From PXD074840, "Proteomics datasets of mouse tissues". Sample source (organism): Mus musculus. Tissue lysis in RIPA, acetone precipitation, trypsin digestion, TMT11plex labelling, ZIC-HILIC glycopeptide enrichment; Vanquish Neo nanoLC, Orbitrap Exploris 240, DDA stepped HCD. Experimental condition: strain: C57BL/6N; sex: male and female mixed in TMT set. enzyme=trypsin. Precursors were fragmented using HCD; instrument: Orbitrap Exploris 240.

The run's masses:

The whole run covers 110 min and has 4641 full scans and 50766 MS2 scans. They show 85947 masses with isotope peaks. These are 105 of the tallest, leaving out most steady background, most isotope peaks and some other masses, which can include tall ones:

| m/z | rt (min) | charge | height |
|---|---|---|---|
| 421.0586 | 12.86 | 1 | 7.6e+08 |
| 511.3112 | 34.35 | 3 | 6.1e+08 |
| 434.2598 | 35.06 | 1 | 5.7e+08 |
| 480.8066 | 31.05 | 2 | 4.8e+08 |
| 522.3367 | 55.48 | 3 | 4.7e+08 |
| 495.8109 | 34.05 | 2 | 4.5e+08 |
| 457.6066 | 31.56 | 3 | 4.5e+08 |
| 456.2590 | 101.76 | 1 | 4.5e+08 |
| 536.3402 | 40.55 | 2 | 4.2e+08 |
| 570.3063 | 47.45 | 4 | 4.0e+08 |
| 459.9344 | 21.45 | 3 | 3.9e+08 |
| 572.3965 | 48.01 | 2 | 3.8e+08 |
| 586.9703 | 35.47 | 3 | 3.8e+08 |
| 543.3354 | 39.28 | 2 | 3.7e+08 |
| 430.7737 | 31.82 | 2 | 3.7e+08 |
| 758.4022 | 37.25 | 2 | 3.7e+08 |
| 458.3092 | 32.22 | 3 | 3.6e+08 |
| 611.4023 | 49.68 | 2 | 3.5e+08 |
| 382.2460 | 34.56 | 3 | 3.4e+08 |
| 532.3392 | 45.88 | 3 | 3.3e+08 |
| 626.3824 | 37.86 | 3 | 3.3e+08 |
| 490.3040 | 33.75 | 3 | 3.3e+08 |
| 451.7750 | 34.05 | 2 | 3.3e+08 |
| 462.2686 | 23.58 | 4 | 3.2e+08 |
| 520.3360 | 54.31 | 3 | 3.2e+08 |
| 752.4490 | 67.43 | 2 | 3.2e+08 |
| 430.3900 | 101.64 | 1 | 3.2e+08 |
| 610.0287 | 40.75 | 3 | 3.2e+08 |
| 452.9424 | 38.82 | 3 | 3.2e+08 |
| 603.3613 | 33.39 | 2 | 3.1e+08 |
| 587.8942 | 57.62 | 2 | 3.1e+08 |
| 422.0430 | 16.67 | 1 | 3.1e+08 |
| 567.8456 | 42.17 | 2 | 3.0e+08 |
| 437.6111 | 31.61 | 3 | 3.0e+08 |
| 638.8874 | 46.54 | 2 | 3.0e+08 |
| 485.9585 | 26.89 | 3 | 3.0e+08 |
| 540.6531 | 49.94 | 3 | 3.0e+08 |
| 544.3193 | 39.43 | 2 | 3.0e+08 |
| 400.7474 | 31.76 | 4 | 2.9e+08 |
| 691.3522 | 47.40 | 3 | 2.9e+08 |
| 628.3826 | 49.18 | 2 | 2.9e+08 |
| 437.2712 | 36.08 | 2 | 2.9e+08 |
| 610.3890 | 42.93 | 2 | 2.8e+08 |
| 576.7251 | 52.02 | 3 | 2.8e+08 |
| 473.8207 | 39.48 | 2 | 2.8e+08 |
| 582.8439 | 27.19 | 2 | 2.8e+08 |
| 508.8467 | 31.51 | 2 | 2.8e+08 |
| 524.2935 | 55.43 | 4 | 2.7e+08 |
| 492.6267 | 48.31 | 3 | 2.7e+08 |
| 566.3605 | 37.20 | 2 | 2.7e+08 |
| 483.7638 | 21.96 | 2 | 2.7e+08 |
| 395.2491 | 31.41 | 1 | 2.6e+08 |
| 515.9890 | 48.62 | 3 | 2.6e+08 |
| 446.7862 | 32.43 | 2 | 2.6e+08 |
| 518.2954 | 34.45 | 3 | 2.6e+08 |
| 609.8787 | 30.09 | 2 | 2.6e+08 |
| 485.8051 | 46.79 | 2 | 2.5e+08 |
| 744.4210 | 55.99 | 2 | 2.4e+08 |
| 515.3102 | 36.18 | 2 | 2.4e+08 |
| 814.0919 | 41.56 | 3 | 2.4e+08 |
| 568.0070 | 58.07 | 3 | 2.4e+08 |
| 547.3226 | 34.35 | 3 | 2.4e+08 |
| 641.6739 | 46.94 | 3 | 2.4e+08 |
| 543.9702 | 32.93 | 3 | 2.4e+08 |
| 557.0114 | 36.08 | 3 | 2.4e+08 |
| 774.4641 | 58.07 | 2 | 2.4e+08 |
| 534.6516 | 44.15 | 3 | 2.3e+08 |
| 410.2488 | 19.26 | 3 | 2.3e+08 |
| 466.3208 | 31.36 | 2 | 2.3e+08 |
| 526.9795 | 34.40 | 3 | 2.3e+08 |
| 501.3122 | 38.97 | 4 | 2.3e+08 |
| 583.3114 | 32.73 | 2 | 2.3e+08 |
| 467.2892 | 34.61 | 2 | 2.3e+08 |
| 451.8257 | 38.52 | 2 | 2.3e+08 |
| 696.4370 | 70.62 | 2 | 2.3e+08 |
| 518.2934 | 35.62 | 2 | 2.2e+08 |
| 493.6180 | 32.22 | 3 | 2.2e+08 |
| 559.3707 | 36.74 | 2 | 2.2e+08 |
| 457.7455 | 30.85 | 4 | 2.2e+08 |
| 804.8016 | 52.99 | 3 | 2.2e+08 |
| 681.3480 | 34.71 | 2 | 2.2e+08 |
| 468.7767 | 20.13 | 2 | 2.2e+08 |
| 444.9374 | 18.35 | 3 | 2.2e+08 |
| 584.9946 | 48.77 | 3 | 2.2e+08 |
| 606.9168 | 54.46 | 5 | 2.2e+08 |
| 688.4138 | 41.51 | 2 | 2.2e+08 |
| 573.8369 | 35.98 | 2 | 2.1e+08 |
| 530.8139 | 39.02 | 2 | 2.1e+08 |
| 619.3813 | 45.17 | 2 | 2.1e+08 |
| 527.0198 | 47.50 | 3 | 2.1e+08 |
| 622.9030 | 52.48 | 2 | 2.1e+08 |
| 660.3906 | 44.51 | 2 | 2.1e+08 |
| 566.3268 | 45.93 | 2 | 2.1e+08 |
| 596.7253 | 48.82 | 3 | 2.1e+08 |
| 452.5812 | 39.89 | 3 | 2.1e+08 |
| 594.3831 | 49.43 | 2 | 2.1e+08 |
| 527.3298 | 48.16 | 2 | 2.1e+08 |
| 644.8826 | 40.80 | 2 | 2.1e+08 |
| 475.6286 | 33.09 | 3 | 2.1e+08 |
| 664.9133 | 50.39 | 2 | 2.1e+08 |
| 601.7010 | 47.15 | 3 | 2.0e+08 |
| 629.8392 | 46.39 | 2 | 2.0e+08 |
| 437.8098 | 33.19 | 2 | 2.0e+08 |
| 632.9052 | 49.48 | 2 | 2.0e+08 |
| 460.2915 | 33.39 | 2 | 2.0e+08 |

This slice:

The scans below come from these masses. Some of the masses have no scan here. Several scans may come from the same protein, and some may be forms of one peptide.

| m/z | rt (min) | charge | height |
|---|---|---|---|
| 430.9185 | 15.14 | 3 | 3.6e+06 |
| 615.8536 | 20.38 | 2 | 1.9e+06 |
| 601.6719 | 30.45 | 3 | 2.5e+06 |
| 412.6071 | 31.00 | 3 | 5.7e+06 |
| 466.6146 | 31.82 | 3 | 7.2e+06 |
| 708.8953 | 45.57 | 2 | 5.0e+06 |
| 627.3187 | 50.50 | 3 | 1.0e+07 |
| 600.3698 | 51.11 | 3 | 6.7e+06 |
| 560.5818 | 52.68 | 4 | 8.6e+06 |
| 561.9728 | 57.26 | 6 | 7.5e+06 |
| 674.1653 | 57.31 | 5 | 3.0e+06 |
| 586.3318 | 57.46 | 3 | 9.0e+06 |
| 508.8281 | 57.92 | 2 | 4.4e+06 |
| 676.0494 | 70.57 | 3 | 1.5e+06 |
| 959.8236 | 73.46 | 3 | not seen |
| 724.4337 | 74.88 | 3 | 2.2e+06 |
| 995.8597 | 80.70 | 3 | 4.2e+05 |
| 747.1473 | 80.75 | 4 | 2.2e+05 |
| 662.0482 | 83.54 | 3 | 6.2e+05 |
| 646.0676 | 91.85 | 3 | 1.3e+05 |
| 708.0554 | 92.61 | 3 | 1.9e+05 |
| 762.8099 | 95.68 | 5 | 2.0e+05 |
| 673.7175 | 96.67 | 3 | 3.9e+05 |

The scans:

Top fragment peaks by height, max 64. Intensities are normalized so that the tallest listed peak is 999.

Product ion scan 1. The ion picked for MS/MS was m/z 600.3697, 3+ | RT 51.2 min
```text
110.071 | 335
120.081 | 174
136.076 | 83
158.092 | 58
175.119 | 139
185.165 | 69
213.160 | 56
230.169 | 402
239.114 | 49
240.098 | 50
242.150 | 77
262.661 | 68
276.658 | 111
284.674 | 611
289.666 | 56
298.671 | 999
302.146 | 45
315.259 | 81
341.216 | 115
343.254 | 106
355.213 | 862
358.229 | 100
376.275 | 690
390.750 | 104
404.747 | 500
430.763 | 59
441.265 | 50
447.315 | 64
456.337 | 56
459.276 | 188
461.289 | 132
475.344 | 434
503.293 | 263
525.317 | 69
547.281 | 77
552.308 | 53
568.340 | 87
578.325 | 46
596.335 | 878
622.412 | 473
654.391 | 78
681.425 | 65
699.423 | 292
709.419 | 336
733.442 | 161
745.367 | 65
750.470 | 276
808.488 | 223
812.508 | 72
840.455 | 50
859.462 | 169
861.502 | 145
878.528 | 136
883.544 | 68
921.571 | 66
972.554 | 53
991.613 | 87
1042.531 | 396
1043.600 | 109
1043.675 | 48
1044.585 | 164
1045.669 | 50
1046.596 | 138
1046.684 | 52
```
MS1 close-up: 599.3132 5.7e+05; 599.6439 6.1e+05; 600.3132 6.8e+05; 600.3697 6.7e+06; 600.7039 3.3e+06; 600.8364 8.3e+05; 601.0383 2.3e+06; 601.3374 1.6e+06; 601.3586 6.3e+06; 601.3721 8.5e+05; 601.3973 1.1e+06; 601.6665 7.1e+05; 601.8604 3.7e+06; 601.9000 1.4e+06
What each peak is: 376.275 = y(1), 475.344 = y(2), 622.412 = y(3), 750.470 = y(4), 878.528 = y(5), 991.613 = y(6), 358.229 = b(1), 459.276 = b(2), 596.335 = b(3), 298.671 = b(3)^2+, 709.419 = b(4), 355.213 = b(4)^2+, 808.488 = b(5), 404.747 = b(5)^2+, 921.571 = b(6), 461.289 = b(6)^2+, 525.317 = b(7)^2+, 733.442 = y(4)-NH3, 861.502 = y(5)-NH3, 441.265 = b(2)-H2O, 578.325 = b(3)-H2O, 289.666 = b(3)-H2O^2+, 568.340 = a(3), 681.425 = a(4), 185.165 = internal-LV-CO, 213.160 = internal-LV, 239.114 = internal-TH, 242.150 = internal-LQ, 341.216 = internal-VLQ, 110.071 = imm(H), 120.081 = imm(F), 230.169 = cleaved tag
Rank 1: (tmt)-QTHLVLQQFVK(tmt) 99%
Protein: Cytochrome P450 2J5 (Cyp2j5, O54749)
Probable second peptide in the scan: (tmt)-ILQDIASGR/2 at m/z 601.36, with 175.119 = y(1), 456.337 = b(2), 503.293 = y(5), 699.423 = b(4), 812.508 = b(5), 859.462 = y(8), 883.544 = b(6)

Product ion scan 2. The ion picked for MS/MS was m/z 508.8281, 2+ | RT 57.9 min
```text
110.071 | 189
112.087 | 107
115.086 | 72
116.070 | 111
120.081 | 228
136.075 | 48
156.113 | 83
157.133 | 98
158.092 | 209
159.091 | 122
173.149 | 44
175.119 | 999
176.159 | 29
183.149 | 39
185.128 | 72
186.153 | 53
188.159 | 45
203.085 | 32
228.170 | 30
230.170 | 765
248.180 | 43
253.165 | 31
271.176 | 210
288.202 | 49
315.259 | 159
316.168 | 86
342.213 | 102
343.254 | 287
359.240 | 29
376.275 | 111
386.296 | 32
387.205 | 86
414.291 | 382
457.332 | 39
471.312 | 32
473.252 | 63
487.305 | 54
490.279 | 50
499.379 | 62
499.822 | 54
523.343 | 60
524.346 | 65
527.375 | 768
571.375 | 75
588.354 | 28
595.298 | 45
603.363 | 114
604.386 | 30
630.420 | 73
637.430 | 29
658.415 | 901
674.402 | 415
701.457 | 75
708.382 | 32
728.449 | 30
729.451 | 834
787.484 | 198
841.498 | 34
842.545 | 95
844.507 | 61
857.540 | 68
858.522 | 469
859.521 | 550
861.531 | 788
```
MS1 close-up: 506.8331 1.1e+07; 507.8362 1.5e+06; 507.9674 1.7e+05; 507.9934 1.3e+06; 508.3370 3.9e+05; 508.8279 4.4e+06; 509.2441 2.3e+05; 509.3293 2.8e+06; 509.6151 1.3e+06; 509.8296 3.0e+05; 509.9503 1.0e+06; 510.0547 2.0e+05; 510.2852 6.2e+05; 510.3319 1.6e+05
What each peak is: 175.119 = y(1), 288.202 = y(2), 359.240 = y(3), 490.279 = y(4), 603.363 = y(5), 674.402 = y(6), 343.254 = b(1), 414.291 = b(2), 527.375 = b(3), 658.415 = b(4), 729.451 = b(5), 158.092 = y(1)-NH3, 271.176 = y(2)-NH3, 342.213 = y(3)-NH3, 473.252 = y(4)-NH3, 315.259 = a(1), 386.296 = a(2), 499.379 = a(3), 630.420 = a(4), 701.457 = a(5), 499.822 = parent-H2O^2+, 157.133 = internal-AL-CO, 185.128 = internal-AL, 203.085 = internal-MA, 316.168 = internal-ALM, 387.205 = internal-ALMA, 112.087 = imm(R-NH3), 230.170 = cleaved tag
Rank 1: (tmt)-LALMALR 99%
Protein: Cytochrome P450 2J5 (Cyp2j5, O54749)

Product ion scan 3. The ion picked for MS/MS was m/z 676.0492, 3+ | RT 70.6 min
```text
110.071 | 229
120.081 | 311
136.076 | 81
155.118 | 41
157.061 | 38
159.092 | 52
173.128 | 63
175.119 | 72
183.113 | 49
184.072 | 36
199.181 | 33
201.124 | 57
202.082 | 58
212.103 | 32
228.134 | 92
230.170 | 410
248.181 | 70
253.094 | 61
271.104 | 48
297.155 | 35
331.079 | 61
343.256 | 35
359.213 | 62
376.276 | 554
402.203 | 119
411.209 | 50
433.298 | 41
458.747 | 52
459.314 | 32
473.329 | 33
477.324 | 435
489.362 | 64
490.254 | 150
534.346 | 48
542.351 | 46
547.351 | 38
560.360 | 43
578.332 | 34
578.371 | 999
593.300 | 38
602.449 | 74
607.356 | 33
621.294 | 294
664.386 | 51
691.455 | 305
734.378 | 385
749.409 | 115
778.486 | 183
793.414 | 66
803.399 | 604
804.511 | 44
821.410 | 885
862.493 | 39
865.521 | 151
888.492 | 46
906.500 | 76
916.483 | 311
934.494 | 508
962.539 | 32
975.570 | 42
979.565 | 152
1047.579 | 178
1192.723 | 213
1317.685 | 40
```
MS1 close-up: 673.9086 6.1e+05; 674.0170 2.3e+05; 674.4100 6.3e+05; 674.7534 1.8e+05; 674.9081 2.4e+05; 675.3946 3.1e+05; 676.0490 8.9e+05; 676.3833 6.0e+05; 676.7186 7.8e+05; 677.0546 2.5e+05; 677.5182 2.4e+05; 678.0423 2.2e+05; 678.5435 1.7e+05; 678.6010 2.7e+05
What each peak is: 376.276 = y(1), 477.324 = y(2), 578.371 = y(3), 691.455 = y(4), 778.486 = y(5), 865.521 = y(6), 979.565 = y(7), 359.213 = b(1), 490.254 = b(2), 621.294 = b(3), 734.378 = b(4), 821.410 = b(5), 934.494 = b(6), 1047.579 = b(7), 459.314 = y(2)-H2O, 560.360 = y(3)-H2O, 962.539 = y(7)-NH3, 803.399 = b(5)-H2O, 916.483 = b(6)-H2O, 1317.685 = b(10)-H2O, 593.300 = a(3), 793.414 = a(5), 906.500 = a(6), 173.128 = internal-LS-CO, 183.113 = internal-LS-H2O, 184.072 = internal-NS-H2O, 201.124 = internal-LS, 202.082 = internal-NS, 228.134 = internal-IN, 230.170 = cleaved tag
Rank 1: (tmt)-EMMLSIINSSITTK(tmt) 99%
Protein: T-complex protein 1 subunit gamma (Cct3, P80318)

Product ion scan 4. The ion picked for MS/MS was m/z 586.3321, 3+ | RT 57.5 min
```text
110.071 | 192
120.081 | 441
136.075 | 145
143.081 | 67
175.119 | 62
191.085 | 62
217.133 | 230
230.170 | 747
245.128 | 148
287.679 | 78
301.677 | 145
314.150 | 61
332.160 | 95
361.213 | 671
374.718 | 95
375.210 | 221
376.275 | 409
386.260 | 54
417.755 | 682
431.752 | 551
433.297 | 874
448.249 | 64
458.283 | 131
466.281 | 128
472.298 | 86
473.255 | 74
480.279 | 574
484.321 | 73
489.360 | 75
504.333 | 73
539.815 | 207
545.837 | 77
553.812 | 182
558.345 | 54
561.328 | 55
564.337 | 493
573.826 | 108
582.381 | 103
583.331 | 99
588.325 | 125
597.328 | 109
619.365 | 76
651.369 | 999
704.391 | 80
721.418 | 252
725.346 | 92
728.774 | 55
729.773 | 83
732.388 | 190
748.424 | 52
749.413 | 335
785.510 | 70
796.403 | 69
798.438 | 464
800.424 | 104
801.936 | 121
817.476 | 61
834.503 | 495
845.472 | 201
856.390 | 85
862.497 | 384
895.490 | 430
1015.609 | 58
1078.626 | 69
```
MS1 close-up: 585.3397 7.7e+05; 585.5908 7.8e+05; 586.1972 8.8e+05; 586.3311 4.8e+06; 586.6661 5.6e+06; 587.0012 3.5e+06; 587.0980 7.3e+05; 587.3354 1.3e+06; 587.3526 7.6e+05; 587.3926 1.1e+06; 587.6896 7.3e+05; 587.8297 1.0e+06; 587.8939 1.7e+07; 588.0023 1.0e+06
What each peak is: 376.275 = y(1), 433.297 = y(2), 564.337 = y(3), 651.369 = y(4), 798.438 = y(5), 895.490 = y(6), 448.249 = y(6)^2+, 301.677 = b(3)^2+, 749.413 = b(4), 375.210 = b(4)^2+, 862.497 = b(5), 431.752 = b(5)^2+, 480.279 = b(6)^2+, 553.812 = b(7)^2+, 597.328 = b(8)^2+, 732.388 = b(4)-NH3, 845.472 = b(5)-NH3, 588.325 = b(8)-H2O^2+, 721.418 = a(4), 834.503 = a(5), 217.133 = internal-PF-CO, 245.128 = internal-PF, 314.150 = internal-PFS-H2O, 332.160 = internal-PFS, 120.081 = imm(F), 230.170 = cleaved tag
Rank 1: (tmt)-RESFLPFSMGK(tmt) 99%
Protein: Cytochrome P450 2J5 (Cyp2j5, O54749) (or a close relative)

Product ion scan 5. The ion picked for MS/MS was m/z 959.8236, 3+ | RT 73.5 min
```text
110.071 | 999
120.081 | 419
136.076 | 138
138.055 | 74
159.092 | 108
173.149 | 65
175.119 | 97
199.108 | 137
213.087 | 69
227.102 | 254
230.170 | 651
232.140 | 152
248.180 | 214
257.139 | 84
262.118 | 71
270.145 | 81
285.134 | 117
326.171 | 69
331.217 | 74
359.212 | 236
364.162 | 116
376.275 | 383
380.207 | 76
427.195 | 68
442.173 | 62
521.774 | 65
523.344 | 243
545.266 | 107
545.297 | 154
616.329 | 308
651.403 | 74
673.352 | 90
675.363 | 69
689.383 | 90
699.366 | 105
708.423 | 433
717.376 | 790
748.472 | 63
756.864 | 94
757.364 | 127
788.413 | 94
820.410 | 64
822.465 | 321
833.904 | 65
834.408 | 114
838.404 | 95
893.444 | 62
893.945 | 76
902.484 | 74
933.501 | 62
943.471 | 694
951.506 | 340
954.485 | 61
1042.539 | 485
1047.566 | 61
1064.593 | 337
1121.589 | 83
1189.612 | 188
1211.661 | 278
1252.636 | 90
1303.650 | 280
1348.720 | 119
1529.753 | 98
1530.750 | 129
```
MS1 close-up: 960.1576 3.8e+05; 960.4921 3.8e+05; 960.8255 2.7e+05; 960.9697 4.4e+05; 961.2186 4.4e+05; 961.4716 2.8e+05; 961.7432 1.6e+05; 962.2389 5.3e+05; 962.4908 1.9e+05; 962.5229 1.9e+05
What each peak is: 376.275 = y(1), 523.344 = y(2), 651.403 = y(3), 708.423 = y(4), 822.465 = y(5), 951.506 = y(6), 1064.593 = y(7), 1211.661 = y(8), 1348.720 = y(9), 359.212 = b(1), 545.297 = b(2), 616.329 = b(3), 717.376 = b(4), 943.471 = b(6), 1042.539 = b(7), 1189.612 = b(8), 1303.650 = b(9), 1529.753 = b(11), 833.904 = b(12)^2+, 933.501 = y(6)-H2O, 1047.566 = y(7)-NH3, 699.366 = b(4)-H2O, 331.217 = a(1), 689.383 = a(4), 199.108 = internal-TP, 227.102 = internal-PE, 257.139 = internal-HF-CO, 262.118 = internal-FN, 270.145 = internal-ATP, 285.134 = internal-HF, 326.171 = internal-PEV, 364.162 = internal-PEH, 110.071 = imm(H), 120.081 = imm(F), 159.092 = imm(W), 230.170 = cleaved tag, 834.408 = b(12)^2+ isotope, 1530.750 = b(11) isotope
Rank 1: (tmt)-EWATPEVFNPEHFLENGQFK(tmt) 99%
Protein: Cytochrome P450 2J5 (Cyp2j5, O54749)

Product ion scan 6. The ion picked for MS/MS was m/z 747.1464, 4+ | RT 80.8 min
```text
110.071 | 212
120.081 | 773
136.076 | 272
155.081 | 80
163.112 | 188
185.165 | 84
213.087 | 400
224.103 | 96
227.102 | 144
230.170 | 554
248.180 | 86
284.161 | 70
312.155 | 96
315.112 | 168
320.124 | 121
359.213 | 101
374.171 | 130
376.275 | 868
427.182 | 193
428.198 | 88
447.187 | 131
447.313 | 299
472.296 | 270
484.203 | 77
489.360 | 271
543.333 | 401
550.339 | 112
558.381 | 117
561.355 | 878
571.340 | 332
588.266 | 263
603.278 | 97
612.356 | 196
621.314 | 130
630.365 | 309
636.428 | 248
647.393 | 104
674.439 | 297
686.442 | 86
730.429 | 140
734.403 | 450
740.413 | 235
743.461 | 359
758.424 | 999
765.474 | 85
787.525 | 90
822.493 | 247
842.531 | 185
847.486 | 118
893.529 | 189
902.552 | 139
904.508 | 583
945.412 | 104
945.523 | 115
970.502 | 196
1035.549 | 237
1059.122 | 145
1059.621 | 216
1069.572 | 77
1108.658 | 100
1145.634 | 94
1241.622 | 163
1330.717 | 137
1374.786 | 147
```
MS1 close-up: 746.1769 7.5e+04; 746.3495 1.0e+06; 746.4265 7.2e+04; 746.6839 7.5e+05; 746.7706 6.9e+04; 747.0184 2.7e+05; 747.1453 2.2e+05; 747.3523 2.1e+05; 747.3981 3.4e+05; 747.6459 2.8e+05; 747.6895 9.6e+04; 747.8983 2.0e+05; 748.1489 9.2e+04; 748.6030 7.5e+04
What each peak is: 376.275 = y(1), 489.360 = y(2), 636.428 = y(3), 765.474 = y(4), 822.493 = y(5), 893.529 = y(6), 571.340 = b(4), 734.403 = b(5), 847.486 = b(6), 904.508 = b(7), 1035.549 = b(8), 315.112 = internal-PGC(cam), 428.198 = internal-PGC(cam)L, 447.187 = internal-PAYD, 120.081 = imm(F), 136.076 = imm(Y), 230.170 = cleaved tag
Rank 1: (tmt)-GQGVYLGMPGC(cam)LPAYDALAGEFIK(tmt) 90%
Protein: Endoplasmic reticulum resident protein 29 (Erp29, P57759)

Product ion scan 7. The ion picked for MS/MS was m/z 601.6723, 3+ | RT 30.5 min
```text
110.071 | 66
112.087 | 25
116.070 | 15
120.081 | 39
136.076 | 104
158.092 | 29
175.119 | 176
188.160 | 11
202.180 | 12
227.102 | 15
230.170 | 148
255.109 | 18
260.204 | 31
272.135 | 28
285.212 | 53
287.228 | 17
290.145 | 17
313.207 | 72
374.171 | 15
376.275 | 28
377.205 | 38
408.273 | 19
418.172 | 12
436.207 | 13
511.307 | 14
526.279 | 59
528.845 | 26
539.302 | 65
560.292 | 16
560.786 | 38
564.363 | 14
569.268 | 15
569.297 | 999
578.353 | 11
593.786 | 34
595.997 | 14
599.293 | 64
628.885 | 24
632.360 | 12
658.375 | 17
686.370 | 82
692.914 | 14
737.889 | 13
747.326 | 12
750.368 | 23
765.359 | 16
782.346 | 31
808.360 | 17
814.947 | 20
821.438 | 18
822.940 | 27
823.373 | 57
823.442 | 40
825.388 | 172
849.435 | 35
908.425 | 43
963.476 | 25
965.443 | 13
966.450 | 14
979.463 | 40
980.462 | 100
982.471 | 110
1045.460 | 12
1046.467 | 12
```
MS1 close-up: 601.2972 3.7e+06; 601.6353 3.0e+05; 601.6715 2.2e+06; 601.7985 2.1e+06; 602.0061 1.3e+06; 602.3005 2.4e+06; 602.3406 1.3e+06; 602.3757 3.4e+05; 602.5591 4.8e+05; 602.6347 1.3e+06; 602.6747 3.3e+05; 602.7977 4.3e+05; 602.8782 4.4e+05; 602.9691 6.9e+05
What each peak is: 175.119 = y(1), 290.145 = y(2), 747.326 = y(6), 374.171 = y(6)^2+, 737.889 = y(10)^2+, 408.273 = b(3)^2+, 528.845 = b(5)^2+, 564.363 = b(6)^2+, 628.885 = b(7)^2+, 692.914 = b(8)^2+, 814.947 = b(10)^2+, 158.092 = y(1)-NH3, 272.135 = y(2)-H2O, 595.997 = parent-NH3^3+, 112.087 = imm(R-NH3), 230.170 = cleaved tag
Rank 1: (tmt)-VK(tmt)ELQAEQEDR 90%
Protein: Vigilin (Hdlbp, Q8VDJ3)

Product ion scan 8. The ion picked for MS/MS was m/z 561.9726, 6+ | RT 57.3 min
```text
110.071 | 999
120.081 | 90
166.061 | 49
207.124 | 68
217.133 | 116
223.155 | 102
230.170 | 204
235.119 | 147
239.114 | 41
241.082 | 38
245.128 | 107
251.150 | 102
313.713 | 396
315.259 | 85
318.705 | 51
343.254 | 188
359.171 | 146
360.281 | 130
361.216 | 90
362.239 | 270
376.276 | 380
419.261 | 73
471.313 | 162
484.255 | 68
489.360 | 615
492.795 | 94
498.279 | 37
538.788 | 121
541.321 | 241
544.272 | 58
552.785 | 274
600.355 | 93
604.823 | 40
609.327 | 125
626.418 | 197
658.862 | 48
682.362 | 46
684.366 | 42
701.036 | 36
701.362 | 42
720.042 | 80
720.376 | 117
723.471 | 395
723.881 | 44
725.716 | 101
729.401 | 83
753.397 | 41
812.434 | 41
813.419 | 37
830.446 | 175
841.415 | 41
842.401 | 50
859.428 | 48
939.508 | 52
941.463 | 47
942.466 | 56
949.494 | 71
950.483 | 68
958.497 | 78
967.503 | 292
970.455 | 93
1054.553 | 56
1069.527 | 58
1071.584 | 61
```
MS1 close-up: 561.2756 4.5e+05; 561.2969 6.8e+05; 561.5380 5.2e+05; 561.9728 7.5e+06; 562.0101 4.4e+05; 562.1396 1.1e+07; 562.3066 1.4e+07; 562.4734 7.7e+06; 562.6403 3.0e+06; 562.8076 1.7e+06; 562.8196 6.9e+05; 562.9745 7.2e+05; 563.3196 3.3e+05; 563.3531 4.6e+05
What each peak is: 376.276 = y(1), 489.360 = y(2), 626.418 = y(3), 313.713 = y(3)^2+, 723.471 = y(4), 362.239 = y(4)^2+, 419.261 = y(5)^2+, 492.795 = y(6)^2+, 541.321 = y(7)^2+, 361.216 = y(7)^3+, 684.366 = y(16)^3+, 343.254 = b(1), 471.313 = b(2), 600.355 = b(3), 729.401 = b(4), 830.446 = b(5), 967.503 = b(6), 484.255 = b(6)^2+, 552.785 = b(7)^2+, 609.327 = b(8)^2+, 658.862 = b(9)^2+, 701.036 = b(16)^3+, 720.042 = b(17)^3+, 812.434 = b(5)-H2O, 813.419 = b(5)-NH3, 949.494 = b(6)-H2O, 950.483 = b(6)-NH3, 544.272 = b(7)-NH3^2+, 315.259 = a(1), 939.508 = a(6), 207.124 = internal-PH-CO, 217.133 = internal-PF-CO, 223.155 = internal-HL-CO, 235.119 = internal-PH, 239.114 = internal-TH, 245.128 = internal-PF, 251.150 = internal-HL, 359.171 = internal-PFN, 110.071 = imm(H), 120.081 = imm(F), 230.170 = cleaved tag, 720.376 = b(17)^3+ isotope
Rank 1: (tmt)-IQEETHHLVEAIREEGGQPFNPHLK(tmt) 99%
Protein: Cytochrome P450 2J5 (Cyp2j5, O54749)

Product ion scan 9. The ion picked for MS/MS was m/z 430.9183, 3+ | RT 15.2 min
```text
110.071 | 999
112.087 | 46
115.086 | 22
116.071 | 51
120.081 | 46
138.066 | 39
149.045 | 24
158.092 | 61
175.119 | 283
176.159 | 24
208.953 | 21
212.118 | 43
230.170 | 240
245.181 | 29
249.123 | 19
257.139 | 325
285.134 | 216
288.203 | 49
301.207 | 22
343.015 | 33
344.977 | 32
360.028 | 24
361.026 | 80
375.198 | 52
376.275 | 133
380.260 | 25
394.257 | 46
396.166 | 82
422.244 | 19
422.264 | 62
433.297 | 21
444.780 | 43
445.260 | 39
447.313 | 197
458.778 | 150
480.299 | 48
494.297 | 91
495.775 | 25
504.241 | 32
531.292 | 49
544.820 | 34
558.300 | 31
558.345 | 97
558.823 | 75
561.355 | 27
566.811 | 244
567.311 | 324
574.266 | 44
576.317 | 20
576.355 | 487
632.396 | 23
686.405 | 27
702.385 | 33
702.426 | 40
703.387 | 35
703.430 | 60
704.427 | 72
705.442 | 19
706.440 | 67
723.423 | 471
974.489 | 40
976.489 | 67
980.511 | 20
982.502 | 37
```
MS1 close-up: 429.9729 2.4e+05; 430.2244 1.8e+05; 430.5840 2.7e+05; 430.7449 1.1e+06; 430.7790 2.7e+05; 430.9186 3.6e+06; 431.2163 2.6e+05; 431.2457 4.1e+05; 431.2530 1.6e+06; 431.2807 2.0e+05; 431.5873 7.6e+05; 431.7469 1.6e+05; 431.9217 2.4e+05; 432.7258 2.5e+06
What each peak is: 175.119 = y(1), 375.198 = y(3), 504.241 = y(4), 495.775 = y(6)^2+, 301.207 = b(1), 394.257 = b(3)^2+, 458.778 = b(4)^2+, 494.297 = b(5)^2+, 558.823 = b(6)^2+, 158.092 = y(1)-NH3, 112.087 = imm(R-NH3), 230.170 = cleaved tag
Rank 1: (tmt)-AK(tmt)EEAER 65% / another sequence or form 35%

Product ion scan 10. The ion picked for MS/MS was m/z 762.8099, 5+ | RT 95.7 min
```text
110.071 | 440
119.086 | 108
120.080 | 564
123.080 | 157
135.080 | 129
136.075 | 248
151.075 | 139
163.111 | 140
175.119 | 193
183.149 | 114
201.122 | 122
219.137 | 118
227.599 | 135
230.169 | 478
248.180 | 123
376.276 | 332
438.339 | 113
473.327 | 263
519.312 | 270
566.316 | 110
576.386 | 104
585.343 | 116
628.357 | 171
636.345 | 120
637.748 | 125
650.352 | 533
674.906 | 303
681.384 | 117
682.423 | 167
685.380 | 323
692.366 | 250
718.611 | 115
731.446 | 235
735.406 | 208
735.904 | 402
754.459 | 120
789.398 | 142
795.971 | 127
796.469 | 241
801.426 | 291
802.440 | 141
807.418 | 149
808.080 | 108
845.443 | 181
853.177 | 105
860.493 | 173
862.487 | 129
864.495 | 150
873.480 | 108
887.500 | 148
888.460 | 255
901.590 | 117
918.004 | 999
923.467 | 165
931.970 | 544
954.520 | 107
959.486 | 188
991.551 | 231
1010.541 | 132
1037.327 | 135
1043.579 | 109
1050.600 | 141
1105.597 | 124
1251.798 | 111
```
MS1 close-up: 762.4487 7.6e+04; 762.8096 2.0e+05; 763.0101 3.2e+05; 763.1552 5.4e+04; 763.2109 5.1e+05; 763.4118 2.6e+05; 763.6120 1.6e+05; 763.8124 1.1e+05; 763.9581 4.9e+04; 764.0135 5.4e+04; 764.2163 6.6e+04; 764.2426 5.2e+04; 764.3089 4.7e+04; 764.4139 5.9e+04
What each peak is: 175.119 = y(1), 682.423 = y(6), 628.357 = y(12)^2+, 685.380 = y(13)^2+, 735.904 = y(14)^2+, 801.426 = y(15)^2+, 888.460 = y(17)^2+, 931.970 = y(18)^2+, 519.312 = b(3), 650.352 = b(4), 991.551 = b(7), 674.906 = b(8)^2+, 731.446 = b(9)^2+, 795.971 = b(10)^2+, 860.493 = b(11)^2+, 918.004 = b(12)^2+, 1050.600 = y(10)-NH3, 923.467 = y(18)-NH3^2+, 201.122 = internal-IS, 120.080 = imm(F), 230.169 = cleaved tag, 796.469 = b(10)^2+ isotope
Rank 1: (tmt)-AFAMIIDK(tmt)LEEDISSSMTNSTAASRPPVTLR 99%
Protein: Poly(rC)-binding protein 2 (Pcbp2, Q61990)

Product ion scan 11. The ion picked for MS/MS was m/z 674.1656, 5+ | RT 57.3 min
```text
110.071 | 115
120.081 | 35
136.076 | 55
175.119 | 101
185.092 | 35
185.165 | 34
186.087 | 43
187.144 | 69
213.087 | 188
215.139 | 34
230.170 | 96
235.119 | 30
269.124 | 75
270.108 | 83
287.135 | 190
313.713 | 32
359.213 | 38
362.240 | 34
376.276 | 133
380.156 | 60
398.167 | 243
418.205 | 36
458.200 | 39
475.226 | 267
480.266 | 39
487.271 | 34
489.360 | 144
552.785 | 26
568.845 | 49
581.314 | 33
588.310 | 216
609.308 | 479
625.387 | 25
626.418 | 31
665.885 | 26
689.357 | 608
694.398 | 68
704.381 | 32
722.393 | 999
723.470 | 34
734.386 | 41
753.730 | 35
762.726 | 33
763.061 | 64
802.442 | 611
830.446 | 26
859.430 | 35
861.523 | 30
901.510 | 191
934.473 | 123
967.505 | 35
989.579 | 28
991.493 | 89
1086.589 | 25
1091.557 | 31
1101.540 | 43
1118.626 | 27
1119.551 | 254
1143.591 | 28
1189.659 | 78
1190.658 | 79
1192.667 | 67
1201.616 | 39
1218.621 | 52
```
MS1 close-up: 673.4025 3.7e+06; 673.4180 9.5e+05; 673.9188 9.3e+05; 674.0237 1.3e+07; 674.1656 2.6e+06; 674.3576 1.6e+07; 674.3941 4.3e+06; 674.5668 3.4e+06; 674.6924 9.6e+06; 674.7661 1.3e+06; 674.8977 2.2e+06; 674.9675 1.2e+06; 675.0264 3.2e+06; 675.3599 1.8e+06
The same neutral mass as scan 8, at another charge and at about the same time. Shared peaks include scan 8's b(6), b(7)^2+, y(1), y(2), y(3), y(3)^2+, y(4) and y(4)^2+.
What each peak is: 376.276 = y(1), 489.360 = y(2), 626.418 = y(3), 313.713 = y(3)^2+, 723.470 = y(4), 362.240 = y(4)^2+, 830.446 = b(5), 967.505 = b(6), 552.785 = b(7)^2+, 1143.591 = b(18)^2+, 762.726 = b(18)^3+, 1192.667 = y(8)-NH3, 110.071 = imm(H), 120.081 = imm(F), 230.170 = cleaved tag, 763.061 = b(18)^3+ isotope
Rank 1: (tmt)-IQEETHHLVEAIREEGGQPFNPHLK(tmt) 90%
Protein: Cytochrome P450 2J5 (Cyp2j5, O54749)

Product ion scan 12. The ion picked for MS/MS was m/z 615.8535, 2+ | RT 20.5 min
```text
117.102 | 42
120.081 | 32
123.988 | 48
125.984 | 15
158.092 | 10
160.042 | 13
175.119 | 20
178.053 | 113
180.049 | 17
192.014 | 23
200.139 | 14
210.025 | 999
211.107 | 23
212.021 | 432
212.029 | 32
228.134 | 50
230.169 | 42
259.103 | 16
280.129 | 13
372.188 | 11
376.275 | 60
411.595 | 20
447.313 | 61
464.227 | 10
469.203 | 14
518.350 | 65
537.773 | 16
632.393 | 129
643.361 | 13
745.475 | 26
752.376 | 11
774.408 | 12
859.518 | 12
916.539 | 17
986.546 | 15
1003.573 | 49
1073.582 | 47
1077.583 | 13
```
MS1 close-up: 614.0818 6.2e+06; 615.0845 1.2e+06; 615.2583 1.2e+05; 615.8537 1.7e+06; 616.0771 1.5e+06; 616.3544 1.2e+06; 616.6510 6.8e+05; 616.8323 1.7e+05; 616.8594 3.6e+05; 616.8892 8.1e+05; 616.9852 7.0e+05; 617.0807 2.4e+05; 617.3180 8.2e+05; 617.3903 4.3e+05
What each peak is: 376.275 = y(1), 447.313 = y(2), 518.350 = y(3), 632.393 = y(4), 745.475 = y(5), 859.518 = y(6), 916.539 = y(7), 1003.573 = y(8), 228.134 = b(2), 372.188 = b(4), 986.546 = y(8)-NH3, 211.107 = b(2)-NH3, 469.203 = b(5)-NH3, 200.139 = a(2), 259.103 = internal-SGN, 230.169 = cleaved tag
Rank 1: VQSGNINAAK(tmt) 99%
Protein: T-complex protein 1 subunit gamma (Cct3, P80318)

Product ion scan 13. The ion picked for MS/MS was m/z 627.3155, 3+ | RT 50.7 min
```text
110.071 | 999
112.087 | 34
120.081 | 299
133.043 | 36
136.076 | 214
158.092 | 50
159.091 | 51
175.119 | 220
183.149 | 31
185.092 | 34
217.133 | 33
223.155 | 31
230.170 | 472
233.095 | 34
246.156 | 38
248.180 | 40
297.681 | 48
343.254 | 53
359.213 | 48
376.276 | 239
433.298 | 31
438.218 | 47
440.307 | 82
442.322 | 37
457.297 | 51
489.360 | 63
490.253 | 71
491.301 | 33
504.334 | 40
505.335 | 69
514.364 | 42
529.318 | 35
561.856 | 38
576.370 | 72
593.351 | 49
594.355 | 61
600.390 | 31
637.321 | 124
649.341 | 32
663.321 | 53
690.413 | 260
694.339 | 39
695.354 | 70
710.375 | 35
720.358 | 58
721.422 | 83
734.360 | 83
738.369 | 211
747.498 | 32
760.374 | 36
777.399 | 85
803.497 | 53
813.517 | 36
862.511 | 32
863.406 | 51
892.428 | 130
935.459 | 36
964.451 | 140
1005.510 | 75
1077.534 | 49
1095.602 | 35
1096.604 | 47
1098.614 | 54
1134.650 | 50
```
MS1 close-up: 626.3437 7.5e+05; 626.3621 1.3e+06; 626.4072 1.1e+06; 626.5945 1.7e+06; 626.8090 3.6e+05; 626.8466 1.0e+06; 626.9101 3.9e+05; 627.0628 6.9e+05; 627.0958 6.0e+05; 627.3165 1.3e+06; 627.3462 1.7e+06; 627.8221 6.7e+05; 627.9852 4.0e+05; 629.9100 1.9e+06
What each peak is: 175.119 = y(1), 649.341 = y(5), 777.399 = y(6), 892.428 = y(7), 1005.510 = y(8), 359.213 = b(1), 490.253 = b(2), 637.321 = b(3), 738.369 = b(4), 438.218 = b(5)^2+, 158.092 = y(1)-NH3, 760.374 = y(6)-NH3, 720.358 = b(4)-H2O, 710.375 = a(4), 110.071 = imm(H), 112.087 = imm(R-NH3), 120.081 = imm(F), 230.170 = cleaved tag
Rank 1: (tmt)-EMFTHLDQNFVNR 99%
Protein: Cytochrome P450 2J5 (Cyp2j5, O54749)

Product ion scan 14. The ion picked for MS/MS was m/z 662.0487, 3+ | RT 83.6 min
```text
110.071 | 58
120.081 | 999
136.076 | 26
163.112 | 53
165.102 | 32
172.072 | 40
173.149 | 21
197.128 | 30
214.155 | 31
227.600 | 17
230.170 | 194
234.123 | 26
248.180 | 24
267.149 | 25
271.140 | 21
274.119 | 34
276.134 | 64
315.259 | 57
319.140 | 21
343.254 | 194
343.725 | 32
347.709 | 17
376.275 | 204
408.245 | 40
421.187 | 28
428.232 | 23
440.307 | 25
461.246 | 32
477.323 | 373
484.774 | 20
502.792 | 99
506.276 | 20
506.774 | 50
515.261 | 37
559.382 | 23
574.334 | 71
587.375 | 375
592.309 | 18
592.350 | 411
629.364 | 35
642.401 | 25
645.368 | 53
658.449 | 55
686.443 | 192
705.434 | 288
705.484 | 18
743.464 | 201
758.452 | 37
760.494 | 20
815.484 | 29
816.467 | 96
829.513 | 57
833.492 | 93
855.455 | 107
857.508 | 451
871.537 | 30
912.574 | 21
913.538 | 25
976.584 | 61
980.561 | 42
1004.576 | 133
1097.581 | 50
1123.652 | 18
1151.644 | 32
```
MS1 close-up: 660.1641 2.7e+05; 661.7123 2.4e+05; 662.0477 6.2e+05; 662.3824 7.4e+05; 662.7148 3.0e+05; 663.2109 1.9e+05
What each peak is: 376.275 = y(1), 477.323 = y(2), 592.350 = y(3), 705.434 = y(4), 833.492 = y(5), 980.561 = y(6), 343.254 = b(1), 440.307 = b(2), 587.375 = b(3), 686.443 = b(4), 743.464 = b(5), 857.508 = b(6), 1004.576 = b(7), 1151.644 = b(8), 574.334 = y(3)-H2O, 815.484 = y(5)-H2O, 816.467 = y(5)-NH3, 408.245 = y(5)-H2O^2+, 315.259 = a(1), 559.382 = a(3), 658.449 = a(4), 829.513 = a(6), 976.584 = a(7), 1123.652 = a(8), 172.072 = internal-GN, 271.140 = internal-VGN, 276.134 = internal-FQ, 319.140 = internal-GNF, 515.261 = internal-PFVGN, 120.081 = imm(F), 230.170 = cleaved tag
Rank 1: (tmt)-LPFVGNFFQIDTK(tmt) 99%
Protein: Cytochrome P450 2J5 (Cyp2j5, O54749)

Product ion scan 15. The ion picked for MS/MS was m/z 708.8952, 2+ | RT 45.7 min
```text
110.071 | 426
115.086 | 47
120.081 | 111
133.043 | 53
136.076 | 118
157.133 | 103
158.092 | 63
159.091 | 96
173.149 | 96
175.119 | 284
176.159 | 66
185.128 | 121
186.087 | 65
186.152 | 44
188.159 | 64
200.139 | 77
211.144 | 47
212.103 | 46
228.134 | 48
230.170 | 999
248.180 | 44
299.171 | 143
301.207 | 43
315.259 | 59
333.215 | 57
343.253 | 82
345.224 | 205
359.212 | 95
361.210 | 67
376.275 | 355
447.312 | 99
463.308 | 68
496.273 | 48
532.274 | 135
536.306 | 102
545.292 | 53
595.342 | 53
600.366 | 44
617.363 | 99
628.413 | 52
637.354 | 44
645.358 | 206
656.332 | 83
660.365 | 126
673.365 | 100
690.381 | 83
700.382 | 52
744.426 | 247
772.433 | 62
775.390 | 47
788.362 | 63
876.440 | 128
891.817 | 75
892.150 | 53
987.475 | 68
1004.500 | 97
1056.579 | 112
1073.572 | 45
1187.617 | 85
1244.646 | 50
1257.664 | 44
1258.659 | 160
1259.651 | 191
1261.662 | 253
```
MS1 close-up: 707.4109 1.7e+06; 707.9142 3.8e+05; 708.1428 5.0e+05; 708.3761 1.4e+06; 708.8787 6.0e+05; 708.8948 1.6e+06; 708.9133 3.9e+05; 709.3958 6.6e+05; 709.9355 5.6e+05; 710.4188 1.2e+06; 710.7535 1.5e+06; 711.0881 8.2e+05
What each peak is: 175.119 = y(1), 673.365 = y(6), 772.433 = y(7), 1056.579 = y(10), 361.210 = b(1), 532.274 = b(3), 645.358 = b(4), 744.426 = b(5), 158.092 = y(1)-NH3, 656.332 = y(6)-NH3, 333.215 = a(1), 617.363 = a(4), 700.382 = parent-NH3^2+, 230.170 = cleaved tag
Rank 1: (tmt)-MGNIVPLNSSR 99%
Protein: Cytochrome P450 2J5 (Cyp2j5, O54749)

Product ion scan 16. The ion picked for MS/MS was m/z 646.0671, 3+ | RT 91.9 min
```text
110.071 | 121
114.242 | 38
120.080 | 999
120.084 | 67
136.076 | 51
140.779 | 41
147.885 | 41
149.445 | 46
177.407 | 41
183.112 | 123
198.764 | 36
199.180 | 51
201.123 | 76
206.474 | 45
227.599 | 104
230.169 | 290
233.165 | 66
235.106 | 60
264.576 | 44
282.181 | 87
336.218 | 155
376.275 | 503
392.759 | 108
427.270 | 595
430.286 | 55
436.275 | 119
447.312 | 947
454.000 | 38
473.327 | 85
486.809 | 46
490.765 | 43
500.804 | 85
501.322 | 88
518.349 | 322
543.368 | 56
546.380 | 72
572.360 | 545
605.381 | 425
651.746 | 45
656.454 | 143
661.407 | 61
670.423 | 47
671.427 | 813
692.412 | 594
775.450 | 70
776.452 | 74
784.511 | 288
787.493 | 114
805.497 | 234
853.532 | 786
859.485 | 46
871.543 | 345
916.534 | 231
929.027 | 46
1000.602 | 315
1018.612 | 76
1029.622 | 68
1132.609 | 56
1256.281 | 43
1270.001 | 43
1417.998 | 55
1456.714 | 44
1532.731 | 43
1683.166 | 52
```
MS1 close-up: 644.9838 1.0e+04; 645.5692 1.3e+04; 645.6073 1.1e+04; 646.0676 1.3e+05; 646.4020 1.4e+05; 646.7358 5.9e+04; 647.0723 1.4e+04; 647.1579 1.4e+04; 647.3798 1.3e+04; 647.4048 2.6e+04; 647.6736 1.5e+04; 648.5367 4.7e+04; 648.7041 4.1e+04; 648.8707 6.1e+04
What each peak is: 376.275 = y(1), 447.312 = y(2), 518.349 = y(3), 605.381 = y(4), 692.412 = y(5), 805.497 = y(6), 501.322 = b(3), 572.360 = b(4), 671.427 = b(5), 784.511 = b(6), 871.543 = b(7), 1018.612 = b(8), 430.286 = y(2)-NH3, 787.493 = y(6)-H2O, 853.532 = b(7)-H2O, 1000.602 = b(8)-H2O, 473.327 = a(3), 183.112 = internal-TV-H2O, 201.123 = internal-TV, 235.106 = internal-SF, 120.080 = imm(F), 230.169 = cleaved tag
Rank 1: (tmt)-ATVAVLSFILSSAAK(tmt) 99%
Protein: COMM domain-containing protein 4 (Commd4, Q9CQ02)

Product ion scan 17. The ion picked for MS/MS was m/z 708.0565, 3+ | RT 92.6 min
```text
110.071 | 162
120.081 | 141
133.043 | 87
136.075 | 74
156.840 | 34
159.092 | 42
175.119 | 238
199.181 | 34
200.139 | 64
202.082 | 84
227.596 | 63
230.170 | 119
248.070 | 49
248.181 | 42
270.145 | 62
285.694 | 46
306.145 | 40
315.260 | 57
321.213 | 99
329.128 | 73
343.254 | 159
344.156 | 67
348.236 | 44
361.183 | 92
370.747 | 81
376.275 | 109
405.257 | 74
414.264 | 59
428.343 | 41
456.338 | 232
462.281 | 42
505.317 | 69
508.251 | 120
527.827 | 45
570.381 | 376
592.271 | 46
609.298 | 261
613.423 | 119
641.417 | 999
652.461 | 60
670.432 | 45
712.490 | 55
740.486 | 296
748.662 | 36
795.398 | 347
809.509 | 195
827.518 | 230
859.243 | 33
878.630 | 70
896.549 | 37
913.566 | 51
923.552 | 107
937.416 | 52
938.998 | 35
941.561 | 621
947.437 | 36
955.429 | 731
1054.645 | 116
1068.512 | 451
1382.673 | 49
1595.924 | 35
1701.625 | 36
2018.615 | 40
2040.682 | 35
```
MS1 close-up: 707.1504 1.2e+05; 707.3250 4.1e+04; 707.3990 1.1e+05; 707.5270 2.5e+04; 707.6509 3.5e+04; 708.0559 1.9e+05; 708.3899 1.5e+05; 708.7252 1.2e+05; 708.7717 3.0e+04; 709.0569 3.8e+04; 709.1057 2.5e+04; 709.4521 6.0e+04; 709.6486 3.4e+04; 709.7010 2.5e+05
What each peak is: 175.119 = y(1), 361.183 = y(3), 508.251 = y(4), 609.298 = y(5), 795.398 = y(7), 955.429 = y(8), 1068.512 = y(9), 1382.673 = y(12), 343.254 = b(1), 456.338 = b(2), 570.381 = b(3), 641.417 = b(4), 740.486 = b(5), 827.518 = b(6), 941.561 = b(7), 1054.645 = b(8), 344.156 = y(3)-NH3, 592.271 = y(5)-NH3, 937.416 = y(8)-H2O, 809.509 = b(6)-H2O, 923.552 = b(7)-H2O, 315.260 = a(1), 428.343 = a(2), 613.423 = a(4), 712.490 = a(5), 913.566 = a(7), 202.082 = internal-SN, 248.070 = internal-C(cam)S, 306.145 = internal-TFG, 120.081 = imm(F), 133.043 = imm(C(cam)), 230.170 = cleaved tag
Rank 1: (tmt)-LINAVSNIIC(cam)SVTFGER 99%
Protein: Cytochrome P450 2J5 (Cyp2j5, O54749)

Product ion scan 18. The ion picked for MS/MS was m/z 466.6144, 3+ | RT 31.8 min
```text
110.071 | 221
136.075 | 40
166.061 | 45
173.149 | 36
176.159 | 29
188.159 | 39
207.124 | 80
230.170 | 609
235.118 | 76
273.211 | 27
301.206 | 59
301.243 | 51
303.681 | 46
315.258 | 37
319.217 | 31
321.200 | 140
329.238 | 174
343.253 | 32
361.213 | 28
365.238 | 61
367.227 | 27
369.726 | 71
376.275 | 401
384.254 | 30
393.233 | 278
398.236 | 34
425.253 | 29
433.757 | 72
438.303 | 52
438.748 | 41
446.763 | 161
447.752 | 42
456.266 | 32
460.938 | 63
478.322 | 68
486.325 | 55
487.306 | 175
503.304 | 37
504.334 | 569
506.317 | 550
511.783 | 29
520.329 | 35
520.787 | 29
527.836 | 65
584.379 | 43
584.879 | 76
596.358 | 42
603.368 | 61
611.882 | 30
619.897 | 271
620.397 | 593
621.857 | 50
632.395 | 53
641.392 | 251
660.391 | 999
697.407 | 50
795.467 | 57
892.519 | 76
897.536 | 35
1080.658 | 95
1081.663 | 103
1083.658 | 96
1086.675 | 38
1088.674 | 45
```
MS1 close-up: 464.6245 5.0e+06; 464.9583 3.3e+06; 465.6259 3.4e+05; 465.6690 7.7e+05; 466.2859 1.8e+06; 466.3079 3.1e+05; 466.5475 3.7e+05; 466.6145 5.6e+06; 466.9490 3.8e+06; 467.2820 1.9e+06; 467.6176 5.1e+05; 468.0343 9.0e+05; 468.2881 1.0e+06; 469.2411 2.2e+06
What each peak is: 376.275 = y(1), 504.334 = y(2), 641.392 = y(3), 321.200 = y(3)^2+, 369.726 = y(4)^2+, 795.467 = y(5), 398.236 = y(5)^2+, 892.519 = y(6), 446.763 = y(6)^2+, 503.304 = y(7)^2+, 393.233 = b(1), 506.317 = b(2), 603.368 = b(3), 660.391 = b(4), 447.752 = b(6)^2+, 511.783 = b(7)^2+, 486.325 = y(2)-H2O, 487.306 = y(2)-NH3, 361.213 = y(4)-NH3^2+, 438.748 = b(6)-H2O^2+, 365.238 = a(1), 478.322 = a(2), 632.395 = a(4), 460.938 = parent-NH3^3+, 207.124 = internal-PH-CO, 235.118 = internal-PH, 110.071 = imm(H), 136.075 = imm(Y), 230.170 = cleaved tag
Rank 1: (tmt)-YLPGPHQK(tmt) 99%
Protein: Cytochrome P450 2J5 (Cyp2j5, O54749)

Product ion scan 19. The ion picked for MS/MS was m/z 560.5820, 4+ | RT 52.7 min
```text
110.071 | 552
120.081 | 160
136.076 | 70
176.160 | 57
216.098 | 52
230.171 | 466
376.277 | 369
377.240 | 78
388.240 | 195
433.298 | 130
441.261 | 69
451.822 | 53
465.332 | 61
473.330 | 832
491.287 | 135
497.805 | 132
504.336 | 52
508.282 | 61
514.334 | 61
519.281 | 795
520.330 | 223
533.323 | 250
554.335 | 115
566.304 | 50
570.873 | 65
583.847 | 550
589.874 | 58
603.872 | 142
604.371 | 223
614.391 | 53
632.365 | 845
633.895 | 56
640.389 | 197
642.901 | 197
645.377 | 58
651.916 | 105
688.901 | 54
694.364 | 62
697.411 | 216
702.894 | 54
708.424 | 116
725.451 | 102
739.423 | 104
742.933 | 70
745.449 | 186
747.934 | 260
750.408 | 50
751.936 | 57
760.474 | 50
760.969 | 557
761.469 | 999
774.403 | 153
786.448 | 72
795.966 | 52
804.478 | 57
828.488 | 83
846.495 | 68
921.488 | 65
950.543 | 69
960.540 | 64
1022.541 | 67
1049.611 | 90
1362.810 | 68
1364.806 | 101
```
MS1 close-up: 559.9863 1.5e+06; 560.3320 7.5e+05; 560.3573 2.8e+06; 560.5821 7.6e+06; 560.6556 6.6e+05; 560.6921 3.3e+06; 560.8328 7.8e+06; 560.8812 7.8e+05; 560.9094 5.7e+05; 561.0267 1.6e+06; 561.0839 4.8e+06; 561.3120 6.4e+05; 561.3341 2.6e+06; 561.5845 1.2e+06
What each peak is: 376.277 = y(1), 473.330 = y(2), 441.261 = y(5)^2+, 497.805 = y(6)^2+, 533.323 = y(7)^2+, 583.847 = y(8)^2+, 640.389 = y(9)^2+, 697.411 = y(10)^2+, 747.934 = y(11)^2+, 804.478 = y(12)^2+, 388.240 = b(2), 519.281 = b(3), 632.365 = b(4), 745.449 = b(5), 846.495 = b(6), 960.540 = b(7), 688.901 = y(10)-NH3^2+, 795.966 = y(12)-NH3^2+, 828.488 = b(6)-H2O, 739.423 = b(12)-H2O^2+, 491.287 = a(3), 604.371 = a(4), 216.098 = internal-TN, 110.071 = imm(H), 230.171 = cleaved tag
Rank 1: (tmt)-GTMILTNLTALHRDPK(tmt) 99%
Protein: Cytochrome P450 2J5 (Cyp2j5, O54749)

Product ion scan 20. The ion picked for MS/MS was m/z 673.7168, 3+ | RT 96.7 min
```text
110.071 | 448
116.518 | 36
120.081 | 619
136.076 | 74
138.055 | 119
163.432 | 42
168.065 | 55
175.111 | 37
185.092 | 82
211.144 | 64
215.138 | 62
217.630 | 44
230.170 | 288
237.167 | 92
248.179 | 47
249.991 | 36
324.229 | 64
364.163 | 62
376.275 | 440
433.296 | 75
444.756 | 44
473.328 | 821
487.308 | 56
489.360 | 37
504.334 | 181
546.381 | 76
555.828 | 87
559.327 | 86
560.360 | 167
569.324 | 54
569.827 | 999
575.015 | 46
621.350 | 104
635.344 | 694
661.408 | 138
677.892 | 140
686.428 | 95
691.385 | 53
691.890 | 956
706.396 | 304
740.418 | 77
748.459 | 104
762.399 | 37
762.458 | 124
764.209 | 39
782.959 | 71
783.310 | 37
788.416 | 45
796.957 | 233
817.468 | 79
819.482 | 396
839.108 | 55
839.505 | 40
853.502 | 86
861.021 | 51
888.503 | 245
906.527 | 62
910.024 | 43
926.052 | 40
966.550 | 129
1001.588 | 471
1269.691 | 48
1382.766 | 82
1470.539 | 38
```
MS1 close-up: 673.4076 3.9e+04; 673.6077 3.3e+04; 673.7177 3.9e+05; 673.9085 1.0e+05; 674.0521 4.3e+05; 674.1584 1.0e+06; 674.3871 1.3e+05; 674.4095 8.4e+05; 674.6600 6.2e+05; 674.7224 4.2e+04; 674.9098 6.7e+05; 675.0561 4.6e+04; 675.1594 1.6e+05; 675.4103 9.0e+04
What each peak is: 376.275 = y(1), 504.334 = y(2), 748.459 = y(4), 906.527 = y(6), 559.327 = b(3), 706.396 = b(4), 819.482 = b(5), 966.550 = b(6), 487.308 = y(2)-NH3, 120.081 = imm(F), 230.170 = cleaved tag
Rank 1: (tmt)-SELFIFFSALMQK(tmt) 95%
Protein: Cytochrome P450 2J5 (Cyp2j5, O54749)
Probable second peptide in the scan: (tmt)-ELTLMALHMIPLILLTTSPK(tmt)/4 at m/z 674.16, with 473.328 = y(2), 560.360 = y(3), 661.408 = y(4), 686.428 = b(4), 762.458 = y(5), 817.468 = b(5), 888.503 = b(6), 1001.588 = b(7), 1269.691 = b(9), 1382.766 = b(10)

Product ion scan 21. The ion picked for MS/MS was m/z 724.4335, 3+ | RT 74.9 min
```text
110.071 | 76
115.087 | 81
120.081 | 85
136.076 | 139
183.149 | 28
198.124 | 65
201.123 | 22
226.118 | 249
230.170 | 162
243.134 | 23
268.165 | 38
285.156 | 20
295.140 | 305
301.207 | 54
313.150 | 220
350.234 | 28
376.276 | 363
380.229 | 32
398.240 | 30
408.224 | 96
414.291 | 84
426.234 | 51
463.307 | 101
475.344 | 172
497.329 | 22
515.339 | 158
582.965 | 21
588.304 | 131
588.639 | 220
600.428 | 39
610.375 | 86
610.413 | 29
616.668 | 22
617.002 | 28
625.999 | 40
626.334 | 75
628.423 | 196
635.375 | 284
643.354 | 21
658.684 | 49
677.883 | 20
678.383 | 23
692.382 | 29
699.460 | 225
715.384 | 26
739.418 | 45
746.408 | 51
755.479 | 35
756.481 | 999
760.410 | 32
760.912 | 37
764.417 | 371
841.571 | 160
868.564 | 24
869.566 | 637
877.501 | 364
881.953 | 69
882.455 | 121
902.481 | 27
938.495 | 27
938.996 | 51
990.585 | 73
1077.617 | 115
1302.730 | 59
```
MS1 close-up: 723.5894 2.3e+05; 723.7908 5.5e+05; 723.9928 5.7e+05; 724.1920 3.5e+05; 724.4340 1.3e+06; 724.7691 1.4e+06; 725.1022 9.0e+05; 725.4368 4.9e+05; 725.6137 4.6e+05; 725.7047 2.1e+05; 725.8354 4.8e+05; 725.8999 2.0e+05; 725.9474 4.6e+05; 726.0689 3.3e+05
What each peak is: 376.276 = y(1), 475.344 = y(2), 635.375 = y(3), 764.417 = y(4), 877.501 = y(5), 990.585 = y(6), 1077.617 = y(7), 1302.730 = y(9), 301.207 = b(1), 414.291 = b(2), 515.339 = b(3), 628.423 = b(4), 699.460 = b(5), 756.481 = b(6), 869.566 = b(7), 746.408 = y(4)-H2O, 643.354 = y(9)-NH3^2+, 497.329 = b(3)-H2O, 610.413 = b(4)-H2O, 600.428 = a(4), 841.571 = a(7), 198.124 = internal-PQ-CO, 201.123 = internal-SI, 226.118 = internal-PQ, 243.134 = internal-IE, 268.165 = internal-GIP, 295.140 = internal-PQS-H2O, 313.150 = internal-PQS, 426.234 = internal-IPQS, 230.170 = cleaved tag
Rank 1: (tmt)-AITIAGIPQSIIEC(cam)VK(tmt) 99%
Protein: Poly(rC)-binding protein 2 (Pcbp2, Q61990)

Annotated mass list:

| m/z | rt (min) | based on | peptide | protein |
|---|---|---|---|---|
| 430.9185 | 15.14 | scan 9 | (tmt)-AK(tmt)EEAER (uncertain) | - |
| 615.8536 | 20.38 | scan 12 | VQSGNINAAK(tmt) | Cct3 |
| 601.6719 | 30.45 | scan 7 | (tmt)-VK(tmt)ELQAEQEDR | Hdlbp |
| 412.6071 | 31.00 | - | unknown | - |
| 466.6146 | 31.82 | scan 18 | (tmt)-YLPGPHQK(tmt) | Cyp2j5 |
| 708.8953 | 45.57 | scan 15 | (tmt)-MGNIVPLNSSR | Cyp2j5 |
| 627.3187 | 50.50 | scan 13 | (tmt)-EMFTHLDQNFVNR | Cyp2j5 |
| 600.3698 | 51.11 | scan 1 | (tmt)-QTHLVLQQFVK(tmt) | Cyp2j5 |
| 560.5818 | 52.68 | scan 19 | (tmt)-GTMILTNLTALHRDPK(tmt) | Cyp2j5 |
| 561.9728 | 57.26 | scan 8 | (tmt)-IQEETHHLVEAIREEGGQPFNPHLK(tmt) | Cyp2j5 |
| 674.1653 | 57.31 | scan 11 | (tmt)-IQEETHHLVEAIREEGGQPFNPHLK(tmt) | Cyp2j5 |
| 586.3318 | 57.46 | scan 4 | (tmt)-RESFLPFSMGK(tmt) | Cyp2j5 (or a close relative) |
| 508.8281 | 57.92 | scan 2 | (tmt)-LALMALR | Cyp2j5 |
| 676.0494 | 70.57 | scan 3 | (tmt)-EMMLSIINSSITTK(tmt) | Cct3 |
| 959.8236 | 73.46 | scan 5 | (tmt)-EWATPEVFNPEHFLENGQFK(tmt) | Cyp2j5 |
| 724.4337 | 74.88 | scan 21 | (tmt)-AITIAGIPQSIIEC(cam)VK(tmt) | Pcbp2 |
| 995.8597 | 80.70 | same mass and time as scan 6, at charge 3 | (tmt)-GQGVYLGMPGC(cam)LPAYDALAGEFIK(tmt) | Erp29 |
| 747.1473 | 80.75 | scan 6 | (tmt)-GQGVYLGMPGC(cam)LPAYDALAGEFIK(tmt) | Erp29 |
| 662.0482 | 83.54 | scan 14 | (tmt)-LPFVGNFFQIDTK(tmt) | Cyp2j5 |
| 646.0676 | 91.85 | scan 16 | (tmt)-ATVAVLSFILSSAAK(tmt) | Commd4 |
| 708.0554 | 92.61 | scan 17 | (tmt)-LINAVSNIIC(cam)SVTFGER | Cyp2j5 |
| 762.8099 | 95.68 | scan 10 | (tmt)-AFAMIIDK(tmt)LEEDISSSMTNSTAASRPPVTLR | Pcbp2 |
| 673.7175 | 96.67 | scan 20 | (tmt)-SELFIFFSALMQK(tmt) | Cyp2j5 |

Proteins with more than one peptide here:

- Scans 1, 2, 4, 5, 8, 11, 13, 14, 15, 17, 18, 19 and 20: 12 peptides of Cytochrome P450 2J5 (Cyp2j5, O54749). These scans cover residues 50-73, 99-111, 140-146, 159-200, 239-246, 371-381, 397-432, 434-444 and 455-467 of its 501 residues. 1 of the peptides could also come from a close relative.
- Scans 3 and 12: 2 peptides of T-complex protein 1 subunit gamma (Cct3, P80318). These scans cover residues 22-31 and 150-163 of its 545 residues.
- Scans 10 and 21: 2 peptides of Poly(rC)-binding protein 2 (Pcbp2, Q61990). These scans cover residues 71-101 and 145-160 of its 362 residues.